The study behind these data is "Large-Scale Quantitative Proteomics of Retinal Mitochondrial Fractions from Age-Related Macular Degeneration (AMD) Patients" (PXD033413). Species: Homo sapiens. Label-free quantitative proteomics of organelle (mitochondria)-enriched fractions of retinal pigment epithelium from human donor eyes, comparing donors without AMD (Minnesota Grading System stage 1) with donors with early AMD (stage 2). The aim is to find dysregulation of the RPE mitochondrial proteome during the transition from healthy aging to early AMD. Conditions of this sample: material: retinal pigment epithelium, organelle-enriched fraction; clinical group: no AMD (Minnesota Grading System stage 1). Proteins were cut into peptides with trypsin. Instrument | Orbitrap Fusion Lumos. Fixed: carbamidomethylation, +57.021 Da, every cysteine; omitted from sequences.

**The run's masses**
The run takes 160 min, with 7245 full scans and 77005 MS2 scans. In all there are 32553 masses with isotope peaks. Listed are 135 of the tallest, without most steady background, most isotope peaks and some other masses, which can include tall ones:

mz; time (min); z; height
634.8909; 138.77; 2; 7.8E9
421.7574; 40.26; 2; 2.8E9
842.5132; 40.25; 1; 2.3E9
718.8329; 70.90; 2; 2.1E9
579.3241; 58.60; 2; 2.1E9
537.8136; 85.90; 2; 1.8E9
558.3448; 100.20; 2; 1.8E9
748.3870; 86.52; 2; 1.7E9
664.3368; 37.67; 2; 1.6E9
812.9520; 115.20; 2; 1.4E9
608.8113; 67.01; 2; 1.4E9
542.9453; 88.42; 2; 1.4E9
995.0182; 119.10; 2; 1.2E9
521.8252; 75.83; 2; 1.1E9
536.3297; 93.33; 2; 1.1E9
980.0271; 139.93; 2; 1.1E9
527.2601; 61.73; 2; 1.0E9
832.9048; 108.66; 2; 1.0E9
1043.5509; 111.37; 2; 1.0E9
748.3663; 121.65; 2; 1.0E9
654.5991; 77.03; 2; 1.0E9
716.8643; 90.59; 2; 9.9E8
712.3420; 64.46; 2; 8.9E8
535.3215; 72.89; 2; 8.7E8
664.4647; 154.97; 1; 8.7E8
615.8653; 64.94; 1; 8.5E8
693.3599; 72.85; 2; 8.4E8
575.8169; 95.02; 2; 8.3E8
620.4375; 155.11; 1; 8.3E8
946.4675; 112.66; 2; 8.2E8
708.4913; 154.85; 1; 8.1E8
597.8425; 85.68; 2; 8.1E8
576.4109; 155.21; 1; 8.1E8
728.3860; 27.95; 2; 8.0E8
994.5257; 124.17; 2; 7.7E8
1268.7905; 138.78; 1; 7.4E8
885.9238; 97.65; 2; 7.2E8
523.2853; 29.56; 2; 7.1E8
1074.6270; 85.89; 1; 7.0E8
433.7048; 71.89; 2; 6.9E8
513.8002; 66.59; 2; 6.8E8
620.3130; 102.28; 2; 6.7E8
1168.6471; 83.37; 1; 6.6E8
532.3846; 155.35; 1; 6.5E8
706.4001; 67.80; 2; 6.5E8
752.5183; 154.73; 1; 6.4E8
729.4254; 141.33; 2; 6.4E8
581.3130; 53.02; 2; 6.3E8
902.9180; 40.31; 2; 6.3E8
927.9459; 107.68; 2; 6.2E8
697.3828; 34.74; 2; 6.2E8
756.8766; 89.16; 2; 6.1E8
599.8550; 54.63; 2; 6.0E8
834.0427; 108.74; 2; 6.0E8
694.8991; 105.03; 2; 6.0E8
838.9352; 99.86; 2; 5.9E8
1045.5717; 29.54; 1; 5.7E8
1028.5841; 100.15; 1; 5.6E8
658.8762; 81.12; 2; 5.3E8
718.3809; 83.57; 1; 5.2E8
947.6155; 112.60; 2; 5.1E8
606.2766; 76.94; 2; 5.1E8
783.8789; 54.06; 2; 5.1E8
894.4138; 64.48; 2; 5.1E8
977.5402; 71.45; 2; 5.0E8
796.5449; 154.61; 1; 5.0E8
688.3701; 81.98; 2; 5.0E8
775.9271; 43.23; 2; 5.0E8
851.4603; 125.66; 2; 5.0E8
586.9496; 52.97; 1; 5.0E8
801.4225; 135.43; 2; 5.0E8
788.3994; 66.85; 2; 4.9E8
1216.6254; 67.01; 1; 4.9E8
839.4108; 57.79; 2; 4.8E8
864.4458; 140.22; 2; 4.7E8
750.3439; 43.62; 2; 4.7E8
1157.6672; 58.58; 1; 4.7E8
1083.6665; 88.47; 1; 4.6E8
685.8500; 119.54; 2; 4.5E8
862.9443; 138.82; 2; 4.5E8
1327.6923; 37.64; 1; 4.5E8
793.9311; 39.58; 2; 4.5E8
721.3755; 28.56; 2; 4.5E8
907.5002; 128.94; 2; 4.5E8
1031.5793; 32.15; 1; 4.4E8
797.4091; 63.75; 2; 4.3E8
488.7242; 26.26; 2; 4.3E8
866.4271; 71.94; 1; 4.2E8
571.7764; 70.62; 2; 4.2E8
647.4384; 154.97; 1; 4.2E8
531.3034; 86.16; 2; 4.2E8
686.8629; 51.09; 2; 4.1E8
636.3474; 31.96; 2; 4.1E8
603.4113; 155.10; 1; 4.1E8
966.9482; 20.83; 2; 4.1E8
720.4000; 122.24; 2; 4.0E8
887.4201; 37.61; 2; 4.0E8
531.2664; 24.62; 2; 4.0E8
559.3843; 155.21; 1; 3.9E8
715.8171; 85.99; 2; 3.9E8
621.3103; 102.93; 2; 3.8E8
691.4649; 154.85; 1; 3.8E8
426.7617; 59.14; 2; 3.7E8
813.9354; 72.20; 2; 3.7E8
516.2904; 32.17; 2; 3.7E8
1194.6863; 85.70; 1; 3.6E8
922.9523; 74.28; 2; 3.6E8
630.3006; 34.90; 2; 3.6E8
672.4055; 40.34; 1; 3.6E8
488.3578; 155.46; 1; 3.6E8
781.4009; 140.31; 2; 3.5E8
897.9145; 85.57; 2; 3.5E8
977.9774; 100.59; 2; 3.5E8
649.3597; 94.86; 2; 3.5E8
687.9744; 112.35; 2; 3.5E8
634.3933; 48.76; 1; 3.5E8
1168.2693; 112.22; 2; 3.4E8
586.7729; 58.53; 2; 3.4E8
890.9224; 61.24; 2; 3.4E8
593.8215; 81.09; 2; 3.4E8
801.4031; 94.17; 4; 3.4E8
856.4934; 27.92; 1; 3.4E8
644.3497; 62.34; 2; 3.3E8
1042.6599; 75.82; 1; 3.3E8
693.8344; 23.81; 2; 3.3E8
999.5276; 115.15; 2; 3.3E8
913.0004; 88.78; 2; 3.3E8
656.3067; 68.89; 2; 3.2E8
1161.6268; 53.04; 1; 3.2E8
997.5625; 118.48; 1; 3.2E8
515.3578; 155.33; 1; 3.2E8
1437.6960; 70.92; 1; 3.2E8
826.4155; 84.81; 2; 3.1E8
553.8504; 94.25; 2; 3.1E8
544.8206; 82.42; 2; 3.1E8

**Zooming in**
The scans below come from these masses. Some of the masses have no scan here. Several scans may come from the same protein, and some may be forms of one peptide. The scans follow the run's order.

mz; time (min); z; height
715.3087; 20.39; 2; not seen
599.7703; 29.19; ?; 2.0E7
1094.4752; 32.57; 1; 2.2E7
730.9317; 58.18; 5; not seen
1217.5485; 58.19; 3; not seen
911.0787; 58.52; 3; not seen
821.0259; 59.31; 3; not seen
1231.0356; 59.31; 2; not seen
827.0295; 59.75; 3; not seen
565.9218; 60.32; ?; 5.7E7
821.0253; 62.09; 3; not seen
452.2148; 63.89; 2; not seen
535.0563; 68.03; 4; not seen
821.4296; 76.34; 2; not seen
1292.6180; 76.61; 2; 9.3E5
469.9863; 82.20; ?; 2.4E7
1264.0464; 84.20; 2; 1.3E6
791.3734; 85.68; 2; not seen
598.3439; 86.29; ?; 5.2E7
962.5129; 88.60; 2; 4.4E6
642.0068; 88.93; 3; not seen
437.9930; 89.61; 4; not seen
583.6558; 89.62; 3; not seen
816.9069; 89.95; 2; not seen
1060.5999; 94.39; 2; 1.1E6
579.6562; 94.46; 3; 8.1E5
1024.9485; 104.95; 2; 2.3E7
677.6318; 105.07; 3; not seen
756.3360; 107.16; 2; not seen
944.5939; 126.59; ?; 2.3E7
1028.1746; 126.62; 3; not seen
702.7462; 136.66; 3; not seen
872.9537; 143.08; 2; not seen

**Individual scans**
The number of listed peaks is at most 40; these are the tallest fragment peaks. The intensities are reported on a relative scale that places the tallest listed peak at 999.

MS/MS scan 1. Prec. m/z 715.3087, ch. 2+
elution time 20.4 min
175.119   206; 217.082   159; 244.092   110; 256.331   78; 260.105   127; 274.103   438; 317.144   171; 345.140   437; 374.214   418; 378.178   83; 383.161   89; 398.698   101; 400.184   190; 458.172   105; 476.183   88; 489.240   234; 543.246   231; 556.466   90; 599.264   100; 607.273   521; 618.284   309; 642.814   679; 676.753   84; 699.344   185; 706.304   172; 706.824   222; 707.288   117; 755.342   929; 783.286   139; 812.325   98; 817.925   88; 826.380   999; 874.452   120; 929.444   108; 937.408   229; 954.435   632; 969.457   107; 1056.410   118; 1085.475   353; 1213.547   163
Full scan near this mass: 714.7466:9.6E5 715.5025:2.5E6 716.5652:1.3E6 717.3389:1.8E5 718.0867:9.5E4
Best match: TDGAMQAHEDAQR (0.99)
Marked peaks: y7 (826.380) | y6 (755.342) | y8 (954.435) | y11++ (607.273) | b3 (274.103) | b4 (345.140) | y3 (374.214) | y9 (1085.475) | y5 (618.284) | y4 (489.240) | y9++ (543.246) | y8-NH3 (937.408) | y1 (175.119) | p-H2O++ (706.304) | a4 (317.144) | y11 (1213.547) | b2 (217.082) | int. MQ (260.105) | b10 (1056.410) | int. DGA (244.092) | b5-H2O (458.172) | b8 (812.325) | b5 (476.183) | y6++ (378.178)

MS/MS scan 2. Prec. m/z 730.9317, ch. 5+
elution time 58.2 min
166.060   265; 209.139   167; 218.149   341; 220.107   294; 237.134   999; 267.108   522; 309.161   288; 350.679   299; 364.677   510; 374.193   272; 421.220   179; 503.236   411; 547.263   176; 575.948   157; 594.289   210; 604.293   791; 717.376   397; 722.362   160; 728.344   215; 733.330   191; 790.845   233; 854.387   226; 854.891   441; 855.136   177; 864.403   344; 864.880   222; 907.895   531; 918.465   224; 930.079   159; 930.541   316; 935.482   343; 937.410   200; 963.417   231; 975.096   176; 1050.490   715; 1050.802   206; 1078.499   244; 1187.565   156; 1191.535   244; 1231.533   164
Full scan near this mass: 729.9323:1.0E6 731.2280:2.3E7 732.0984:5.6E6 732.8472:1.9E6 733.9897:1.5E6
Best match: VHHEPQLSDKVHN(deam)DAQSFDYDHDAFLGAEEAK (0.80); or VHHEPQLSDKVHNDAQ(deam)SFDYDHDAFLGAEEAK (0.10)
Marked peaks for the leading candidate: b2 (237.134) | y6 (604.293) | y16++ (907.895) | int. HE (267.108) | b6++ (364.677) | b4 (503.236) | y7 (717.376) | y9 (935.482) | y2 (218.149) | y7-NH3++ (350.679) | b3 (374.193) | y14++ (790.845) | y17-NH3++ (963.417) | b6 (728.344) | y11++ (594.289) | y25+++ (937.410) | y13++ (733.330) | b7++ (421.220) | y26+++ (975.096) | a2 (209.139) | y22-H2O++ (1231.533) | y11 (1187.565)

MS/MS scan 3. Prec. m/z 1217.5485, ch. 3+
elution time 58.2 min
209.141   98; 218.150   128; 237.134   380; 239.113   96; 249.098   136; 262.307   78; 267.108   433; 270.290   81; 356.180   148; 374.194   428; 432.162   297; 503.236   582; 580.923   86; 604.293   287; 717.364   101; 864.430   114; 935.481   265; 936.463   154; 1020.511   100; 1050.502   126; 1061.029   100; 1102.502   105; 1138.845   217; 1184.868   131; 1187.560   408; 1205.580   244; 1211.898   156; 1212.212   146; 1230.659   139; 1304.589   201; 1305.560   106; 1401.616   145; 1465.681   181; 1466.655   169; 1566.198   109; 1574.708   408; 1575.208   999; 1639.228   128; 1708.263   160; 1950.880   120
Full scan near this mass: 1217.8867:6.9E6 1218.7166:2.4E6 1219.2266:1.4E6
Best match: VHHEPQLSDKVHN(deam)DAQSFDYDHDAFLGAEEAK (0.65); or VHHEPQLSDKVHNDAQ(deam)SFDYDHDAFLGAEEAK (0.10)
Marked peaks for the leading candidate: y28++ M+1 (1575.208) | b4 (503.236) | int. HE (267.108) | b3 (374.194) | y28++ (1574.708) | y11 (1187.560) | b2 (237.134) | y6 (604.293) | y9 (935.481) | y30+++ (1138.845) | y23++ (1304.589) | b30-H2O++ (1708.263) | b3-H2O (356.180) | int. HE-H2O (249.098) | y2 (218.150) | y29++ (1639.228) | y10 (1050.502) | y28-NH3++ (1566.198) | a2 (209.141) | int. HE-CO (239.113)

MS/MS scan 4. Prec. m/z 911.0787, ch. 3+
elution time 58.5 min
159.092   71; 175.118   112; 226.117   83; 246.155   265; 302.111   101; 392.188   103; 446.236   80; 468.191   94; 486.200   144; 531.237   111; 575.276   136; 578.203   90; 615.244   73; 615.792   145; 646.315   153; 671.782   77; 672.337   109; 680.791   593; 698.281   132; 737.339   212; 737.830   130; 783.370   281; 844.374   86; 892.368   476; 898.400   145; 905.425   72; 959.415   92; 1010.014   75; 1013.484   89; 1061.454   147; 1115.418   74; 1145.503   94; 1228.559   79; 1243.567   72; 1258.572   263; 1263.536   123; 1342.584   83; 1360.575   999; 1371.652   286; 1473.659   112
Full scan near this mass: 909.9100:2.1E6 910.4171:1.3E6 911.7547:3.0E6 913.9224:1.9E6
Best match: MD(-h2o)KEETKDWILPSDYDHAEAEAR (0.75); or MDKE(-h2o)ETKDWILPSDYDHAEAEAR (0.10)
Marked peaks for the leading candidate: y12 (1360.575) | y12++ (680.791) | b11 (1371.652) | y7 (783.370) | y2 (246.155) | b10 (1258.572) | y13++ (737.339) | y6 (646.315) | y9 (1061.454) | y8 (898.400) | b4 (486.200) | y5 (575.276) | b6-H2O (698.281) | y11 (1263.536) | y1 (175.118) | y13 (1473.659) | y9++ (531.237) | y7++ (392.188) | int. DW (302.111) | b9 (1145.503) | b4-H2O (468.191) | b8 (959.415) | b7 (844.374) | y12-H2O (1342.584) | int. D(-h2o)K (226.117) | y4 (446.236) | y12-H2O++ (671.782) | b5 (615.244) | W immonium (159.092)

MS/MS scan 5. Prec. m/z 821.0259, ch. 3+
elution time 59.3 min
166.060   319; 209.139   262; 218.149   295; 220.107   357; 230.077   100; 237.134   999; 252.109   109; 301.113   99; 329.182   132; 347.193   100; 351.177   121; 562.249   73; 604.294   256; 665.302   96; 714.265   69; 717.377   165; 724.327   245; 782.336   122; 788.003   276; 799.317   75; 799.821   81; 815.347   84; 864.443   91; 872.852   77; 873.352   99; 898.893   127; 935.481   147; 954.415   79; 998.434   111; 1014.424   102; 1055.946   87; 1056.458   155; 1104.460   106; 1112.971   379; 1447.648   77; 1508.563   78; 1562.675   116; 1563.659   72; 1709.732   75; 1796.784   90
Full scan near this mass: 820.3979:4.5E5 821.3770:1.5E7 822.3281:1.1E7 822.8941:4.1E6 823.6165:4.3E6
Best match: VHNDAQSFDYD(-h2o)HDAFLGAEEAK (0.45); or VHNDAQSFDYDHD(-h2o)AFLGAEEAK (0.45)
Marked peaks for the leading candidate: b2 (237.134) | y20++ (1112.971) | y2 (218.149) | y21+++ (788.003) | a2 (209.139) | y6 (604.294) | y13++ (724.327) | y7 (717.377) | y9 (935.481) | y3-H2O (329.182) | y16++ (898.893) | b3 (351.177) | y14 (1562.675) | y18++ (998.434) | int. HN (252.109) | y20-NH3++ (1104.460) | b9 (1014.424) | y3 (347.193) | int. ND (230.077) | b15++ M+1 (873.352) | int. NDA (301.113) | b6 (665.302) | y8 (864.443) | y16 (1796.784) | y19++ (1055.946) | p-NH3+++ (815.347) | b14++ M+1 (799.821) | y17-NH3++ (954.415) | b15++ (872.852) | y13 (1447.648) | y15 (1709.732) | b14++ (799.317)

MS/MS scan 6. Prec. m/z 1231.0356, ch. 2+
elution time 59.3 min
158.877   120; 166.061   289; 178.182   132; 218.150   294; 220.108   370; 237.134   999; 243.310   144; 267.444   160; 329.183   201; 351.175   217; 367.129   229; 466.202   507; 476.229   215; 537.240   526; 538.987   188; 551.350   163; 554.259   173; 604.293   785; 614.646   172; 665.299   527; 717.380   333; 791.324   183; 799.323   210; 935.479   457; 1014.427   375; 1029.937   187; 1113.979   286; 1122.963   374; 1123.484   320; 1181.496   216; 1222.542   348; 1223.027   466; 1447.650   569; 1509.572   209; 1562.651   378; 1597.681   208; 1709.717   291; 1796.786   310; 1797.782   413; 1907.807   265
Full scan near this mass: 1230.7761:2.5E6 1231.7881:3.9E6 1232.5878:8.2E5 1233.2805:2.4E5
Best match: VHNDAQSFDYD(-h2o)HDAFLGAEEAK (0.45); or VHNDAQSFDYDHD(-h2o)AFLGAEEAK (0.45)
Marked peaks for the leading candidate: b2 (237.134) | y6 (604.293) | y13 (1447.650) | b6 (665.299) | b5 (537.240) | b4 (466.202) | y9 (935.479) | y16 M+1 (1797.782) | y14 (1562.651) | b9 (1014.427) | p-NH3++ (1222.542) | y7 (717.380) | y16 (1796.786) | y2 (218.150) | y15 (1709.717) | y17-NH3 (1907.807) | b3 (351.175) | y21++ (1181.496) | y4 (476.229) | b14++ (799.323) | b13-NH3 (1509.572) | y3-H2O (329.183)

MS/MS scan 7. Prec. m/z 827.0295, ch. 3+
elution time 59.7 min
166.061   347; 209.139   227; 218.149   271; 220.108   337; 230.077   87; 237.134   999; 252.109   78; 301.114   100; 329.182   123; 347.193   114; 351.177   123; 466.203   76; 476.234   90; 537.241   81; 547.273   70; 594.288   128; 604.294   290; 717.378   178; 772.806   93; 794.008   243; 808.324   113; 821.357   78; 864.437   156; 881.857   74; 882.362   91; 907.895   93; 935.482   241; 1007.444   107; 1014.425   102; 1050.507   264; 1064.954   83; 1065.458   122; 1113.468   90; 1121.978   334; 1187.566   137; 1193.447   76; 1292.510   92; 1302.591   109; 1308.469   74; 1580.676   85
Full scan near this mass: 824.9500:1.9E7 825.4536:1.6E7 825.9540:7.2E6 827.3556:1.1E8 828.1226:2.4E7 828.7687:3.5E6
Best match: VHNDAQSFDYDHDAFLGAEEAK (0.99)
Marked peaks: b2 (237.134) | y20++ (1121.978) | y6 (604.294) | y2 (218.149) | y10 (1050.507) | y21+++ (794.008) | y9 (935.482) | a2 (209.139) | y7 (717.378) | y8 (864.437) | y11 (1187.566) | y11++ (594.288) | y3-H2O (329.182) | b3 (351.177) | y19++ M+1 (1065.458) | y3 (347.193) | b14++ (808.324) | y12 (1302.591) | y18++ (1007.444) | b9 (1014.425) | int. NDA (301.114) | b13++ (772.806) | y16++ (907.895) | b11 (1292.510) | b15++ M+1 (882.362) | y4 (476.234) | y20-NH3++ (1113.468) | int. ND (230.077) | y14 (1580.676) | y19++ (1064.954) | b5 (537.241) | p-NH3+++ (821.357) | int. HN (252.109) | b4 (466.203) | b15++ (881.857) | y5 (547.273)

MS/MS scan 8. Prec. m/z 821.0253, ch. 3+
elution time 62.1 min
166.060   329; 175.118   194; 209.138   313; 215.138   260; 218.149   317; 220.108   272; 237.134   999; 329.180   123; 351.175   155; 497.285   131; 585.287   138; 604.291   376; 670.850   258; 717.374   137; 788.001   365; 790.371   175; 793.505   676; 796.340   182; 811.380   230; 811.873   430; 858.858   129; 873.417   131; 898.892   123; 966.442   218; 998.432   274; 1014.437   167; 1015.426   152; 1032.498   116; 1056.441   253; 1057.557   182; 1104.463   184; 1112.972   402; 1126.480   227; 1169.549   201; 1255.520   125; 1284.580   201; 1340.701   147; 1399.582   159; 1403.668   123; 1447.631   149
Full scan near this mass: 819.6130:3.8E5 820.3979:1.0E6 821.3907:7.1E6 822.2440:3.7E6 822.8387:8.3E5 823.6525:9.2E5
Against scan 7, the neutral mass is about 18.01 Da lighter. The peaks in common include that scan's b2, b3, b9, y2, y6 and y7. Moved by the same mass, divided by the ion's charge: scan 7's y10 to 1032.498, y11 to 1169.549, y11++ to 585.287, y12 to 1284.580, y16++ to 898.892.
Best match: VHNDAQSFDYDHD(-h2o)AFLGAEEAK (0.85)
Marked peaks: b2 (237.134) | y20++ (1112.972) | y6 (604.291) | y21+++ (788.001) | y2 (218.149) | a2 (209.138) | y18++ (998.432) | y12 (1284.580) | y11 (1169.549) | y20-NH3++ (1104.463) | b9 (1014.437) | b3 (351.175) | y13 (1447.631) | y11++ (585.287) | y7 (717.374) | y16++ (898.892) | y3-H2O (329.180) | y10 (1032.498)

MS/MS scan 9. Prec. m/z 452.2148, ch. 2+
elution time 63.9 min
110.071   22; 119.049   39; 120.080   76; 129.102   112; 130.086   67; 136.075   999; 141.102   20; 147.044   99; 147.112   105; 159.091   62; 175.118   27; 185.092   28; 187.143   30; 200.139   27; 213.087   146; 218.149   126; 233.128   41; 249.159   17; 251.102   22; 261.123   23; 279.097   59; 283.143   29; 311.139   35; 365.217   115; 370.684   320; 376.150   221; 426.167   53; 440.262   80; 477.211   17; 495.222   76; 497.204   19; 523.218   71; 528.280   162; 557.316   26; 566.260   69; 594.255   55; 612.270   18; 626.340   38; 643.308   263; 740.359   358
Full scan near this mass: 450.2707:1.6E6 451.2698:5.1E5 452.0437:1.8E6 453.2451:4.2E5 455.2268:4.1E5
Best match: YPDYFAK (0.99)
Marked peaks: Y immonium (136.075) | y6 (740.359) | y6++ (370.684) | y5 (643.308) | b3 (376.150) | y4 (528.280) | int. PD (213.087) | y2 (218.149) | y3 (365.217) | y1-H2O (129.102) | y1 (147.112) | F immonium (120.080) | int. PDYF (523.218) | y1-NH3 (130.086) | int. DY (279.097) | int. PDYFA (594.255) | int. DYF (426.167) | a2 (233.128) | int. YF (311.139) | int. YF-CO (283.143) | int. PD-CO (185.092) | y2-H2O (200.139) | b2 (261.123) | int. DY-CO (251.102) | int. DYFA (497.204)

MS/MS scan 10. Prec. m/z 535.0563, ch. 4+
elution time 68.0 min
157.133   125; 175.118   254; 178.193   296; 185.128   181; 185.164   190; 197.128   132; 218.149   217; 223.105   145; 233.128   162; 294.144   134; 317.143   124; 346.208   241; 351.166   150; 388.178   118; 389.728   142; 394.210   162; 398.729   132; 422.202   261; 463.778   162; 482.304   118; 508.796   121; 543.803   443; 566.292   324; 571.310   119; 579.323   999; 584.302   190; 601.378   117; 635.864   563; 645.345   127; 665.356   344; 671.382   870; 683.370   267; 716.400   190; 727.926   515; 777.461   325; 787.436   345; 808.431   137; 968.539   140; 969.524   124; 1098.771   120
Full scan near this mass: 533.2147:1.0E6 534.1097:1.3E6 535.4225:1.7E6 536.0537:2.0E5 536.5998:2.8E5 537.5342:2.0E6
Best match: QASPSIVIALAGNKADLANKR (0.99)
Marked peaks: y11++ (579.323) | y13++ (671.382) | y12++ (635.864) | y14++ (727.926) | y10++ (543.803) | y7 (787.436) | b7-H2O (665.356) | y15++ (777.461) | b6-H2O (566.292) | b7 (683.370) | y1 (175.118) | b6 (584.302) | y6 (716.400) | int. IA (185.128) | int. IA-CO (157.133) | y5 (601.378)

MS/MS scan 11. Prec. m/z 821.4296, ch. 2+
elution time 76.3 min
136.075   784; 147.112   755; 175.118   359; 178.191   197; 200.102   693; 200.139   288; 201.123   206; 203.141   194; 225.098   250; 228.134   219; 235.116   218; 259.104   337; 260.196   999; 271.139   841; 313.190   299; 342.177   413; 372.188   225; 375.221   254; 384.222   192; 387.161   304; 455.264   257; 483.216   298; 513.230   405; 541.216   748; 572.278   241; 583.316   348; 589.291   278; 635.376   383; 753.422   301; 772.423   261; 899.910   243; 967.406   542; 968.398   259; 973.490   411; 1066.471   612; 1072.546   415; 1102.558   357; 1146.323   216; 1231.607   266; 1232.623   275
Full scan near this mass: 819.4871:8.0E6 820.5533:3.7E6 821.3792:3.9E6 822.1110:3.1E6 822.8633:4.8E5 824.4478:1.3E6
Best match: AQAALQAVNSVQSGNLA (0.99)
Marked peaks: b3 (271.139) | b2 (200.102) | b4 (342.177) | b6 (583.316) | int. SGN (259.104) | int. QSGN (387.161) | b8 (753.422) | y6 (589.291) | b5 (455.264) | int. AVNS (372.188) | y2 (203.141) | int. QAAL (384.222)

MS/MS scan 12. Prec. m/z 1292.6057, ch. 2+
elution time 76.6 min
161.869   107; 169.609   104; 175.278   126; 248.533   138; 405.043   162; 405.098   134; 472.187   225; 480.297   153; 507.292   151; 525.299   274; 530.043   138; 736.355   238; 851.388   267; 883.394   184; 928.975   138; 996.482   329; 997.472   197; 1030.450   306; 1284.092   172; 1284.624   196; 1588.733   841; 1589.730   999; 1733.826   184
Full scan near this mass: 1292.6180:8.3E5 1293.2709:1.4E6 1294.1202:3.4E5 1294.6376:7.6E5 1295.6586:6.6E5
Best match: IPVSQPGMADPHQLFDDTSSAQSR (0.60)
Marked peaks: y14 M+1 (1589.730) | y14 (1588.733) | b10 (996.482) | y19++ (1030.450) | b5 (525.299) | y8 (851.388) | y7 (736.355) | int. PGMAD (472.187) | b16 (1733.826) | p-NH3++ (1284.092) | b5-H2O (507.292)

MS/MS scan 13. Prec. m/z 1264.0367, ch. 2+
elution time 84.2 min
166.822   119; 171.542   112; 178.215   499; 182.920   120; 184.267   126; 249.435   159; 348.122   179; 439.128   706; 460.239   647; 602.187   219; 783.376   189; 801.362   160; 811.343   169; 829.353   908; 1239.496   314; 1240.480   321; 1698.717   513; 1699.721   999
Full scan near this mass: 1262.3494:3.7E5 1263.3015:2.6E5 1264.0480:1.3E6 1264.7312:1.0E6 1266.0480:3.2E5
Best match: YDCYKVPEWCLDDWHPSEK (0.90)
Marked peaks: y13 M+1 (1699.721) | b6 (829.353) | b3 (439.128) | y4 (460.239) | y13 (1698.717) | b4 (602.187) | y6 (783.376) | b6-H2O (811.343) | a6 (801.362)

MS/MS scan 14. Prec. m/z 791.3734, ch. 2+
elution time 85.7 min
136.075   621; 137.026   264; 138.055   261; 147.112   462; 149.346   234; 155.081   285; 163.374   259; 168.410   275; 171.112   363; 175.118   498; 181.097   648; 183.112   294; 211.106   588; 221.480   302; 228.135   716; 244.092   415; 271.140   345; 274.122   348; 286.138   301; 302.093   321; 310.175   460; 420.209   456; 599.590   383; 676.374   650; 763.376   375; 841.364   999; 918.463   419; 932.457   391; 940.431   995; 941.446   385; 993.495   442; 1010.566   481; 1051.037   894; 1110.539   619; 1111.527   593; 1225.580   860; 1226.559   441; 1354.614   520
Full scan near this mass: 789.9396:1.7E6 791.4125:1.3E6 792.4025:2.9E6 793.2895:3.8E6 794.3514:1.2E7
Best match: LNEDGLVSWEEYK (0.99)
Marked peaks: y6 (841.364) | y7 (940.431) | y10 (1225.580) | b2 (228.135) | Y immonium (136.075) | y9 (1110.539) | b2-NH3 (211.106) | y11 (1354.614) | y1 (147.112) | y2 (310.175) | int. DGL (286.138)

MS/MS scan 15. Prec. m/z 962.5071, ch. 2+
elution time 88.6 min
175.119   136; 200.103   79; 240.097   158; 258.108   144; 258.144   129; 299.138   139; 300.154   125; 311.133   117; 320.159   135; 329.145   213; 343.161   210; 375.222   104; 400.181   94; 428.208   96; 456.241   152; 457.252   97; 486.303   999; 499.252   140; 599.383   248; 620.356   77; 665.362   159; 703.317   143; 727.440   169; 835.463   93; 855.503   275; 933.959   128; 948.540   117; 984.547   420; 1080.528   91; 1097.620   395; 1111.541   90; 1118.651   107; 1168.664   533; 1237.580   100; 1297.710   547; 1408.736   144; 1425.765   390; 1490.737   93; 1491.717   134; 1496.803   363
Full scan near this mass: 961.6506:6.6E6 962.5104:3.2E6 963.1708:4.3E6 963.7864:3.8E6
Best match: VAEQAQEALEQQLPTLR (0.99)
Marked peaks: y4 (486.303) | y11 (1297.710) | y10 (1168.664) | y8 (984.547) | y9 (1097.620) | y12 (1425.765) | y13 (1496.803) | y7 (855.503) | y5 (599.383) | int. AEQ (329.145) | y6 (727.440) | int. EQ-H2O (240.097) | int. EQ (258.108) | y12-NH3 (1408.736) | b5 (499.252) | y1 (175.119) | b3 (300.154) | int. AEQ-H2O (311.133) | b4 (428.208) | int. AEQA (400.181) | int. QA (200.103)

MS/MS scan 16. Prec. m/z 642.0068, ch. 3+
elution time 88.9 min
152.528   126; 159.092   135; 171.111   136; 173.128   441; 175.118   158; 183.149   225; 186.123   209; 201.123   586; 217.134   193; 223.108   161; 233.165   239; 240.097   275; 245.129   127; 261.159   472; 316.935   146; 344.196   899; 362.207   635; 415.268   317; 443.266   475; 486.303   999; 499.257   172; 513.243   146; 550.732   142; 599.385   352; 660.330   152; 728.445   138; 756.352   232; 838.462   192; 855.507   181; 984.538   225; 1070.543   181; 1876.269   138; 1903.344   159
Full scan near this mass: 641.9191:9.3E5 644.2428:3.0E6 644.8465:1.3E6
Same neutral mass as scan 15, in a different charge state and at about the same time. Shared peaks include that scan's b5, y1, y4, y5, y7 and y8.
Best match: VAEQAQEALEQQLPTLR (0.99)
Marked peaks: y4 (486.303) | y5 (599.385) | b7 (756.352) | y8 (984.538) | y3-H2O++ (186.123) | y7-NH3 (838.462) | y7 (855.507) | b5 (499.257) | y1 (175.118) | b2 (171.111)

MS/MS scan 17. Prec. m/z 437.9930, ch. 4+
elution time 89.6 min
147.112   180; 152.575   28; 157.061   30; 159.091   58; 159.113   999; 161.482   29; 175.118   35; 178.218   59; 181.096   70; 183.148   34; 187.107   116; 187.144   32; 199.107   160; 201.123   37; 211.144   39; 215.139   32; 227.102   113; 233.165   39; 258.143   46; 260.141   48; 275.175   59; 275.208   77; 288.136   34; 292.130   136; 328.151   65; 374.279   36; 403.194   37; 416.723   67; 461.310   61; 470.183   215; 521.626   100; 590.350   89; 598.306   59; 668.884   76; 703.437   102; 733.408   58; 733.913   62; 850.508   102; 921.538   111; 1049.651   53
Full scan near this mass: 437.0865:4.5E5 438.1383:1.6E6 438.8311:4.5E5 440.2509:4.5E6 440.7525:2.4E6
Best match: SVPETWKAFLESVKK (0.99)
Marked peaks: a2 (159.113) | y1 (147.112) | int. PE-CO (199.107) | b2 (187.107) | int. PE (227.102) | y8 (921.538) | y6 (703.437) | y7 (850.508) | y13+++ (521.626) | y5 (590.350) | y2 (275.208) | y11++ (668.884) | int. PET (328.151) | y12++ M+1 (733.913) | y4 (461.310) | y12++ (733.408) | W immonium (159.091) | y9 (1049.651) | int. TW-CO (260.141) | y3 (374.279) | int. TW (288.136)

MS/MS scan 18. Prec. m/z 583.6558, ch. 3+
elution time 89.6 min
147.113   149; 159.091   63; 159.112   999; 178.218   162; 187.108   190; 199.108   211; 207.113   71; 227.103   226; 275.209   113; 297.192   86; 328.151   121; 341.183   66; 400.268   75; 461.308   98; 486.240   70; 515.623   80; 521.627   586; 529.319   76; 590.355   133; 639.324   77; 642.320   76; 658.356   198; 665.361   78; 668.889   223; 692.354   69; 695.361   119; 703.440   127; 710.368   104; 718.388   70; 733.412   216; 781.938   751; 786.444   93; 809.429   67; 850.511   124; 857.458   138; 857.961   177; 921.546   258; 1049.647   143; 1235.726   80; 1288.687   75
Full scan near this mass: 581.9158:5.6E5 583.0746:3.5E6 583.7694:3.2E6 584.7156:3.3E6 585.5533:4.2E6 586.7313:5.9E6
The same neutral mass as scan 17, at another charge and at about the same time. Recurring here: scan 17's y5, y6, y7, y8, y9, y11++, y12++ and y13+++.
Best match: SVPETWKAFLESVKK (0.99)
Marked peaks: a2 (159.112) | y13++ (781.938) | y13+++ (521.627) | y8 (921.546) | int. PE (227.103) | y11++ (668.889) | y12++ (733.412) | int. PE-CO (199.108) | b2 (187.108) | y1 (147.113) | y9 (1049.647) | y5 (590.355) | y6 (703.440) | y7 (850.511) | int. PET (328.151) | y2 (275.209) | y4 (461.308) | y10 (1235.726) | W immonium (159.091)

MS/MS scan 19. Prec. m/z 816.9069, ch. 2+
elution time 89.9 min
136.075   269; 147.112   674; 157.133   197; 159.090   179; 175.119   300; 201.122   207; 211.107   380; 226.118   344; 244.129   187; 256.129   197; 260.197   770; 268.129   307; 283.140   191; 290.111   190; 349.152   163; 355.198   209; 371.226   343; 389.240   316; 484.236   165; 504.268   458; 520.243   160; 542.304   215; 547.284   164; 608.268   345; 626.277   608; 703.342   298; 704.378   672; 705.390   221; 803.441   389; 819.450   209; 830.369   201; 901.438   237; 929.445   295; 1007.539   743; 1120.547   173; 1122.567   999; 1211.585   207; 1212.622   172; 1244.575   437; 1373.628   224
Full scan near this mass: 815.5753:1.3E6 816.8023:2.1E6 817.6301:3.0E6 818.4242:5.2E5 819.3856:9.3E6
Best match: ID(-h2o)GDKDGFVTVDELK (0.85)
Marked peaks: y10 (1122.567) | y2 (260.197) | y9 (1007.539) | y1 (147.112) | y6 (704.378) | b6 (626.277) | y4 (504.268) | b12 (1244.575) | y7 (803.441) | b2 (211.107) | b6-H2O (608.268) | y3-H2O (371.226) | y3 (389.240) | b3 (268.129) | y13-NH3++ (703.342) | b9 (929.445) | a9 (901.438) | b13 (1373.628) | int. VT (201.122) | b8 (830.369) | int. DK (244.129)

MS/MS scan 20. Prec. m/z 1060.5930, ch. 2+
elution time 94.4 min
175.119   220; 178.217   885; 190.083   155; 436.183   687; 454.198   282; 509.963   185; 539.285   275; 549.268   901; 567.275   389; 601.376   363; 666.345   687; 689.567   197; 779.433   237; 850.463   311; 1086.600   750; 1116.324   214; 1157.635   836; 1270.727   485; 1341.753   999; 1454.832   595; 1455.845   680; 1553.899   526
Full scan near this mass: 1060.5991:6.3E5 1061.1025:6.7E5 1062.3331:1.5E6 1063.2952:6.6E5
Compared with scan 10, this peptide measures about 17.02 Da lighter. Recurring here: that scan's y1 and y5. Shifted by that mass: that scan's b6 to 567.275, b7 to 666.345.
Best match: (pyro)-QASPSIVIALAGNKADLANKR (0.90)
Marked peaks: y13 (1341.753) | b6-H2O (549.268) | y11 (1157.635) | y10 (1086.600) | b5-H2O (436.183) | b7 (666.345) | y14 M+1 (1455.845) | y14 (1454.832) | y15 (1553.899) | y12 (1270.727) | b6 (567.275) | y5 (601.376) | b9 (850.463) | b5 (454.198) | a6 (539.285) | b8 (779.433) | y1 (175.119)

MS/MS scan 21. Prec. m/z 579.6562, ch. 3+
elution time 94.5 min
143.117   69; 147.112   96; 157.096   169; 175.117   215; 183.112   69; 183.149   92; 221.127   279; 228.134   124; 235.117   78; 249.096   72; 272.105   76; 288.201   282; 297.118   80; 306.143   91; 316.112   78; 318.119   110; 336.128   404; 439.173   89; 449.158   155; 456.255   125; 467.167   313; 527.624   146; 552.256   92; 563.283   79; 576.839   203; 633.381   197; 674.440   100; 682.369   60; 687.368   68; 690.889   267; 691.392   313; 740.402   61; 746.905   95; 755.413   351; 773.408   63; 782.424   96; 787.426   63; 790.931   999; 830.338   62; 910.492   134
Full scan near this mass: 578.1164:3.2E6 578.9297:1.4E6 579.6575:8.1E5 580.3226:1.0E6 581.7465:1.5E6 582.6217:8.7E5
Best match: GVAEDIAHILKQMRR (0.90)
Marked peaks: y13++ (790.931) | y12++ (755.413) | y11++ M+1 (691.392) | y11++ (690.889) | y1 (175.117) | y9++ (576.839) | y10++ (633.381) | b2 (157.096) | y13+++ (527.624) | b3 (228.134) | y13-NH3++ (782.424) | y12-NH3++ (746.905) | int. AED (316.112) | b14-NH3++ (773.408)

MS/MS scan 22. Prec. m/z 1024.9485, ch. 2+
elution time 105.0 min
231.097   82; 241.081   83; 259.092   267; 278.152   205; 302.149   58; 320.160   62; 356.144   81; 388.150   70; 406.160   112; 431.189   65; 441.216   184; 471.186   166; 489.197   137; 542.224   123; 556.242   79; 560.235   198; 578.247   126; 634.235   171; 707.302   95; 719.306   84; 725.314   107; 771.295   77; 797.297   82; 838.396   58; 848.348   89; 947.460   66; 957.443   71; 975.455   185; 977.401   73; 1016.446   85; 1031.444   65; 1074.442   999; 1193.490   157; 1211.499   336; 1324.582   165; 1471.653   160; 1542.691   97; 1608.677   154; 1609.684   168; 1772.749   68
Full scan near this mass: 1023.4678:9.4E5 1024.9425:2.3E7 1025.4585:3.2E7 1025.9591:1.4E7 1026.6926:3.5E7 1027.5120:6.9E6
Best match: EEFTAFLHPEEYDYMK (0.99)
Marked peaks: y8 (1074.442) | y9 (1211.499) | b2 (259.092) | y2 (278.152) | b5-H2O (560.235) | b8 (975.455) | y3 (441.216) | int. PEEYD (634.235) | b13 M+1 (1609.684) | y10 (1324.582) | y11 (1471.653) | y9-H2O (1193.490) | b13 (1608.677) | b4-H2O (489.197) | b5 (578.247) | b3 (406.160) | b6 (725.314) | y12 (1542.691) | b6-H2O (707.302) | y6 (848.348) | y5 (719.306) | b2-H2O (241.081) | int. PEEYDY (797.297) | a2 (231.097) | int. PEE (356.144) | y4 (556.242) | b8-H2O (957.443) | b3-H2O (388.150) | a8 (947.460) | int. FTA (320.160) | int. FTA-H2O (302.149) | b7 (838.396)

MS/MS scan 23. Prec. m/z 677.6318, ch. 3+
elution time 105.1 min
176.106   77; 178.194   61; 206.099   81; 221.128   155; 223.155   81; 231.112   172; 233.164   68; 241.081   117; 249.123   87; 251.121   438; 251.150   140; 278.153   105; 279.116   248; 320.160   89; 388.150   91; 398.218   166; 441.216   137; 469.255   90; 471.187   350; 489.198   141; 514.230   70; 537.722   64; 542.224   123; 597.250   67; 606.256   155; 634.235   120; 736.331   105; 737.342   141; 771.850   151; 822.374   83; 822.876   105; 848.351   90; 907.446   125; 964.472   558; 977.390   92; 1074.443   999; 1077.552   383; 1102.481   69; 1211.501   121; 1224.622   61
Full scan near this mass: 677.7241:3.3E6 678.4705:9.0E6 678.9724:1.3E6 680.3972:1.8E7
Against scan 22, this peptide measures about 18.01 Da lighter. Shared peaks include that scan's y2, y3, y6, y8 and y9. Shifted by that mass: that scan's b2 to 241.081, b3 to 388.150.
Best match: (pyro)-EEFTAFLHPEEYDYMK (0.75)
Marked peaks: y8 (1074.443) | b4-H2O (471.187) | int. FT-H2O (231.112) | int. FLH (398.218) | y9++ (606.256) | int. FT-CO (221.128) | y12++ (771.850) | b4 (489.198) | int. LH (251.150) | y3 (441.216) | b5-H2O (542.224) | y9 (1211.501) | int. PEEYD (634.235) | b2 (241.081) | y2 (278.153) | y11++ (736.331) | y13++ M+1 (822.876) | y7 (977.390) | b3 (388.150) | y6 (848.351) | int. AFLH (469.255) | int. FTA (320.160) | int. FT (249.123) | y13++ (822.374) | int. LH-CO (223.155) | y9-H2O++ (597.250) | y8++ (537.722)

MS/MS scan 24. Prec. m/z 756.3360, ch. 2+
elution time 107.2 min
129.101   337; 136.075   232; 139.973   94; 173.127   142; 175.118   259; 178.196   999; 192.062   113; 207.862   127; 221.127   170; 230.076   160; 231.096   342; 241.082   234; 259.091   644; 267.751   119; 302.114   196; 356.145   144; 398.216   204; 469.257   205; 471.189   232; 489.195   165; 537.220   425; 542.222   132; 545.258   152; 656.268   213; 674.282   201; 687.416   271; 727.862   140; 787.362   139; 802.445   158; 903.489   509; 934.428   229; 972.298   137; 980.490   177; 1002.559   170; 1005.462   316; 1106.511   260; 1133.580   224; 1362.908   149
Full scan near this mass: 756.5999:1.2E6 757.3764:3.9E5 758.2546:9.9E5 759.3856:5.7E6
Against scan 22, the neutral mass is about 537.22 Da lighter. Shared peaks include that scan's b2. Moved by the same mass: scan 22's y8 to 537.220 (y4 here), y9 to 674.282 (y5 here), y10 to 787.362 (y6 here), y11 to 934.428 (y7 here), y12 to 1005.462 (y8 here).
Best match: EEFTAFLHPEEY (0.99)
Marked peaks: b2 (259.091) | y4 (537.220) | a2 (231.096) | y8 (1005.462) | y9 (1106.511) | b2-H2O (241.082) | Y immonium (136.075) | y7 (934.428) | y5-H2O (656.268) | int. AFLH (469.257) | int. FLH (398.216) | y5 (674.282) | b4-H2O (489.195) | int. PEE (356.145) | y6 (787.362)

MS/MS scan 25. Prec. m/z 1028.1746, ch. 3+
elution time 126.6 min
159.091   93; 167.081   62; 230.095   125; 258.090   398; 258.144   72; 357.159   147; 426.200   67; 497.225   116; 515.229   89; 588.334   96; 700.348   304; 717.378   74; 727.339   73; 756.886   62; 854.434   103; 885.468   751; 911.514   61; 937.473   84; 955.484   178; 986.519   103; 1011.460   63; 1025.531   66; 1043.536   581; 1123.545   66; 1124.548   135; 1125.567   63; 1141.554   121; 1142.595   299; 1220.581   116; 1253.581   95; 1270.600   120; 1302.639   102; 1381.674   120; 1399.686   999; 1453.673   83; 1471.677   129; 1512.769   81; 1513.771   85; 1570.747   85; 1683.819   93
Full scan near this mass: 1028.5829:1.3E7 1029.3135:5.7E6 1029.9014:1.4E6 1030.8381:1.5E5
Best match: SLGPLGGGSQTWEGSGVLPCVGTPAEQALEK (0.99)
Marked peaks: y13 (1399.686) | y8 (885.468) | y10 (1043.536) | int. PC (258.090) | y13++ (700.348) | y11 (1142.595) | b11 (955.484) | int. PCV (357.159) | b12-NH3 (1124.548) | b16 (1471.677) | int. PC-CO (230.095) | b12 (1141.554) | y13-H2O (1381.674) | b13 (1270.600) | b10 (854.434) | y9 (986.519) | y12 (1302.639) | y5 (588.334) | b13-NH3 (1253.581) | b18 (1683.819) | W immonium (159.091) | int. PCVGT (515.229) | y14 M+1 (1513.771) | b17 (1570.747) | b11-H2O (937.473) | b16-H2O (1453.673) | y14 (1512.769) | y6 (717.378) | b3 (258.144) | int. PAEQ (426.200) | b12-H2O (1123.545) | y10-H2O (1025.531) | y11-NH3 (1125.567) | y14++ (756.886)

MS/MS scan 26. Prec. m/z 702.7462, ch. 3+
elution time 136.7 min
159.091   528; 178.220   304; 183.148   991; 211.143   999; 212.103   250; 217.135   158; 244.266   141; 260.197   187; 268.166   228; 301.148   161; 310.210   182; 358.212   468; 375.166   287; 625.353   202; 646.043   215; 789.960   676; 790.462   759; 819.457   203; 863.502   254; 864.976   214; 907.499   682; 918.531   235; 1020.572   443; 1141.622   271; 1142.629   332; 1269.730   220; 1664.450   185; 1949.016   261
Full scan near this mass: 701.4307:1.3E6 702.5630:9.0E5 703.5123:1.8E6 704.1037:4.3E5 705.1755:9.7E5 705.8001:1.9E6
Best match: GLPLFPLVKPHINFMAAKL (0.90)
Marked peaks: y14++ M+1 (790.462) | y8 (907.499) | y14++ (789.960) | int. PLF (358.212) | y10 M+1 (1142.629) | y10 (1141.622) | y15++ (863.502) | b3 (268.166) | y11 (1269.730) | y17+++ (646.043) | y2 (260.197)

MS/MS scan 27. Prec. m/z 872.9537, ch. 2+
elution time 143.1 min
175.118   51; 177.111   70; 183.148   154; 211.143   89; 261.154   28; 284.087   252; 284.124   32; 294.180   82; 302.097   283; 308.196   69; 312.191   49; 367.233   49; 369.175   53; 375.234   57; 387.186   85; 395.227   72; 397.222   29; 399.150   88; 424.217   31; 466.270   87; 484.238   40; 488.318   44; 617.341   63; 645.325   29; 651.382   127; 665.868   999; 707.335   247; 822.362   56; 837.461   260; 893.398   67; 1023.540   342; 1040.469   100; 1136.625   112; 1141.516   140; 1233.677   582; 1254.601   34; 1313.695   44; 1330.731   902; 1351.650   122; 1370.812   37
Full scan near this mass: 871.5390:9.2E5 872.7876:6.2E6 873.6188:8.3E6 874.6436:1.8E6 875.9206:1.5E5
Best match: EGDLPPLWWYIVTR (0.99)
Marked peaks: y10++ (665.868) | y10 (1330.731) | y9 (1233.677) | y7 (1023.540) | b3 (302.097) | y6 (837.461) | b3-H2O (284.087) | int. LP-CO (183.148) | y5 (651.382) | y8 (1136.625) | int. LP (211.143) | int. LPP (308.196) | y9++ (617.341) | y3 (375.234) | y1 (175.118) | y10-NH3 (1313.695) | y4 (488.318) | int. PLW (397.222)

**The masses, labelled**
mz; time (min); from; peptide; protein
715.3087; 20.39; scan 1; TDGAMQAHEDAQR; CROCC
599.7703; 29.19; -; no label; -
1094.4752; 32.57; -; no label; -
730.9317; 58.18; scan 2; VHHEPQLSDKVHN(deam)DAQSFDYDHDAFLGAEEAK (site uncertain); CALU
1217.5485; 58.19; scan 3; VHHEPQLSDKVHN(deam)DAQSFDYDHDAFLGAEEAK (uncertain); CALU, if the peptide is right
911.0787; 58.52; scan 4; MD(-h2o)KEETKDWILPSDYDHAEAEAR (site uncertain); CALU
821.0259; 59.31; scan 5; VHNDAQSFDYD(-h2o)HDAFLGAEEAK (site uncertain); CALU
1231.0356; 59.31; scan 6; VHNDAQSFDYD(-h2o)HDAFLGAEEAK (site uncertain); CALU
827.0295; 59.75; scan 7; VHNDAQSFDYDHDAFLGAEEAK; CALU
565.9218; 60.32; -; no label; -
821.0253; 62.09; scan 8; VHNDAQSFDYDHD(-h2o)AFLGAEEAK; CALU
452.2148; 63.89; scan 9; YPDYFAK; NDUFB9
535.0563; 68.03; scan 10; QASPSIVIALAGNKADLANKR; RAB5B
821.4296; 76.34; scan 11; AQAALQAVNSVQSGNLA; PTBP1
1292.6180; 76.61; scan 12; IPVSQPGMADPHQLFDDTSSAQSR (uncertain); YIF1B, if the peptide is right
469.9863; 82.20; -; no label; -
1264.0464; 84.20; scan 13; YDCYKVPEWCLDDWHPSEK; NDUFB9
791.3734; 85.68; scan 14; LNEDGLVSWEEYK; CALU
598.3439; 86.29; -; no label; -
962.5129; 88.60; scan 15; VAEQAQEALEQQLPTLR; CROCC
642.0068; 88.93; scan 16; VAEQAQEALEQQLPTLR; CROCC
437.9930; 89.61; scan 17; SVPETWKAFLESVKK; PRPH2
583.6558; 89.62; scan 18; SVPETWKAFLESVKK; PRPH2
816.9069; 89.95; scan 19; ID(-h2o)GDKDGFVTVDELK; CALU
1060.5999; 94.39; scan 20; (pyro)-QASPSIVIALAGNKADLANKR; RAB5B
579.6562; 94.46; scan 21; GVAEDIAHILKQMRR; RBP3
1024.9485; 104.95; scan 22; EEFTAFLHPEEYDYMK; CALU
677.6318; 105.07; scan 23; (pyro)-EEFTAFLHPEEYDYMK (uncertain); CALU, if the peptide is right
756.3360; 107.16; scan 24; EEFTAFLHPEEY; CALU
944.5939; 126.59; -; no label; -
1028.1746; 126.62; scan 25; SLGPLGGGSQTWEGSGVLPCVGTPAEQALEK; RBP3
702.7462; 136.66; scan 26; GLPLFPLVKPHINFMAAKL; IDE
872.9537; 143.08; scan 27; EGDLPPLWWYIVTR; NDUFB9

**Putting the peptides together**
- Scans 1, 15 and 16: 2 peptides of Rootletin (CROCC, Q5TZA2). These scans cover residues 577-589 and 810-826 of its 2017 residues.
- Scans 2, 4, 5, 6, 7, 8, 14, 19, 22 and 24: 7 peptides of Calumenin (CALU, O43852). These scans cover residues 28-59, 80-94, 118-130, 174-189 and 249-271 of its 315 residues. Scans 3 and 23 may belong here too.
- Scans 9, 13 and 27: 3 peptides of NADH dehydrogenase [ubiquinone] 1 beta subcomplex subunit 9 (NDUFB9, Q9Y6M9). These scans cover residues 94-112, 115-121 and 160-173 of its 179 residues.
- Scans 21 and 25: 2 peptides of Retinol-binding protein 3 (RBP3, P10745). These scans cover residues 237-251 and 285-315 of its 1247 residues.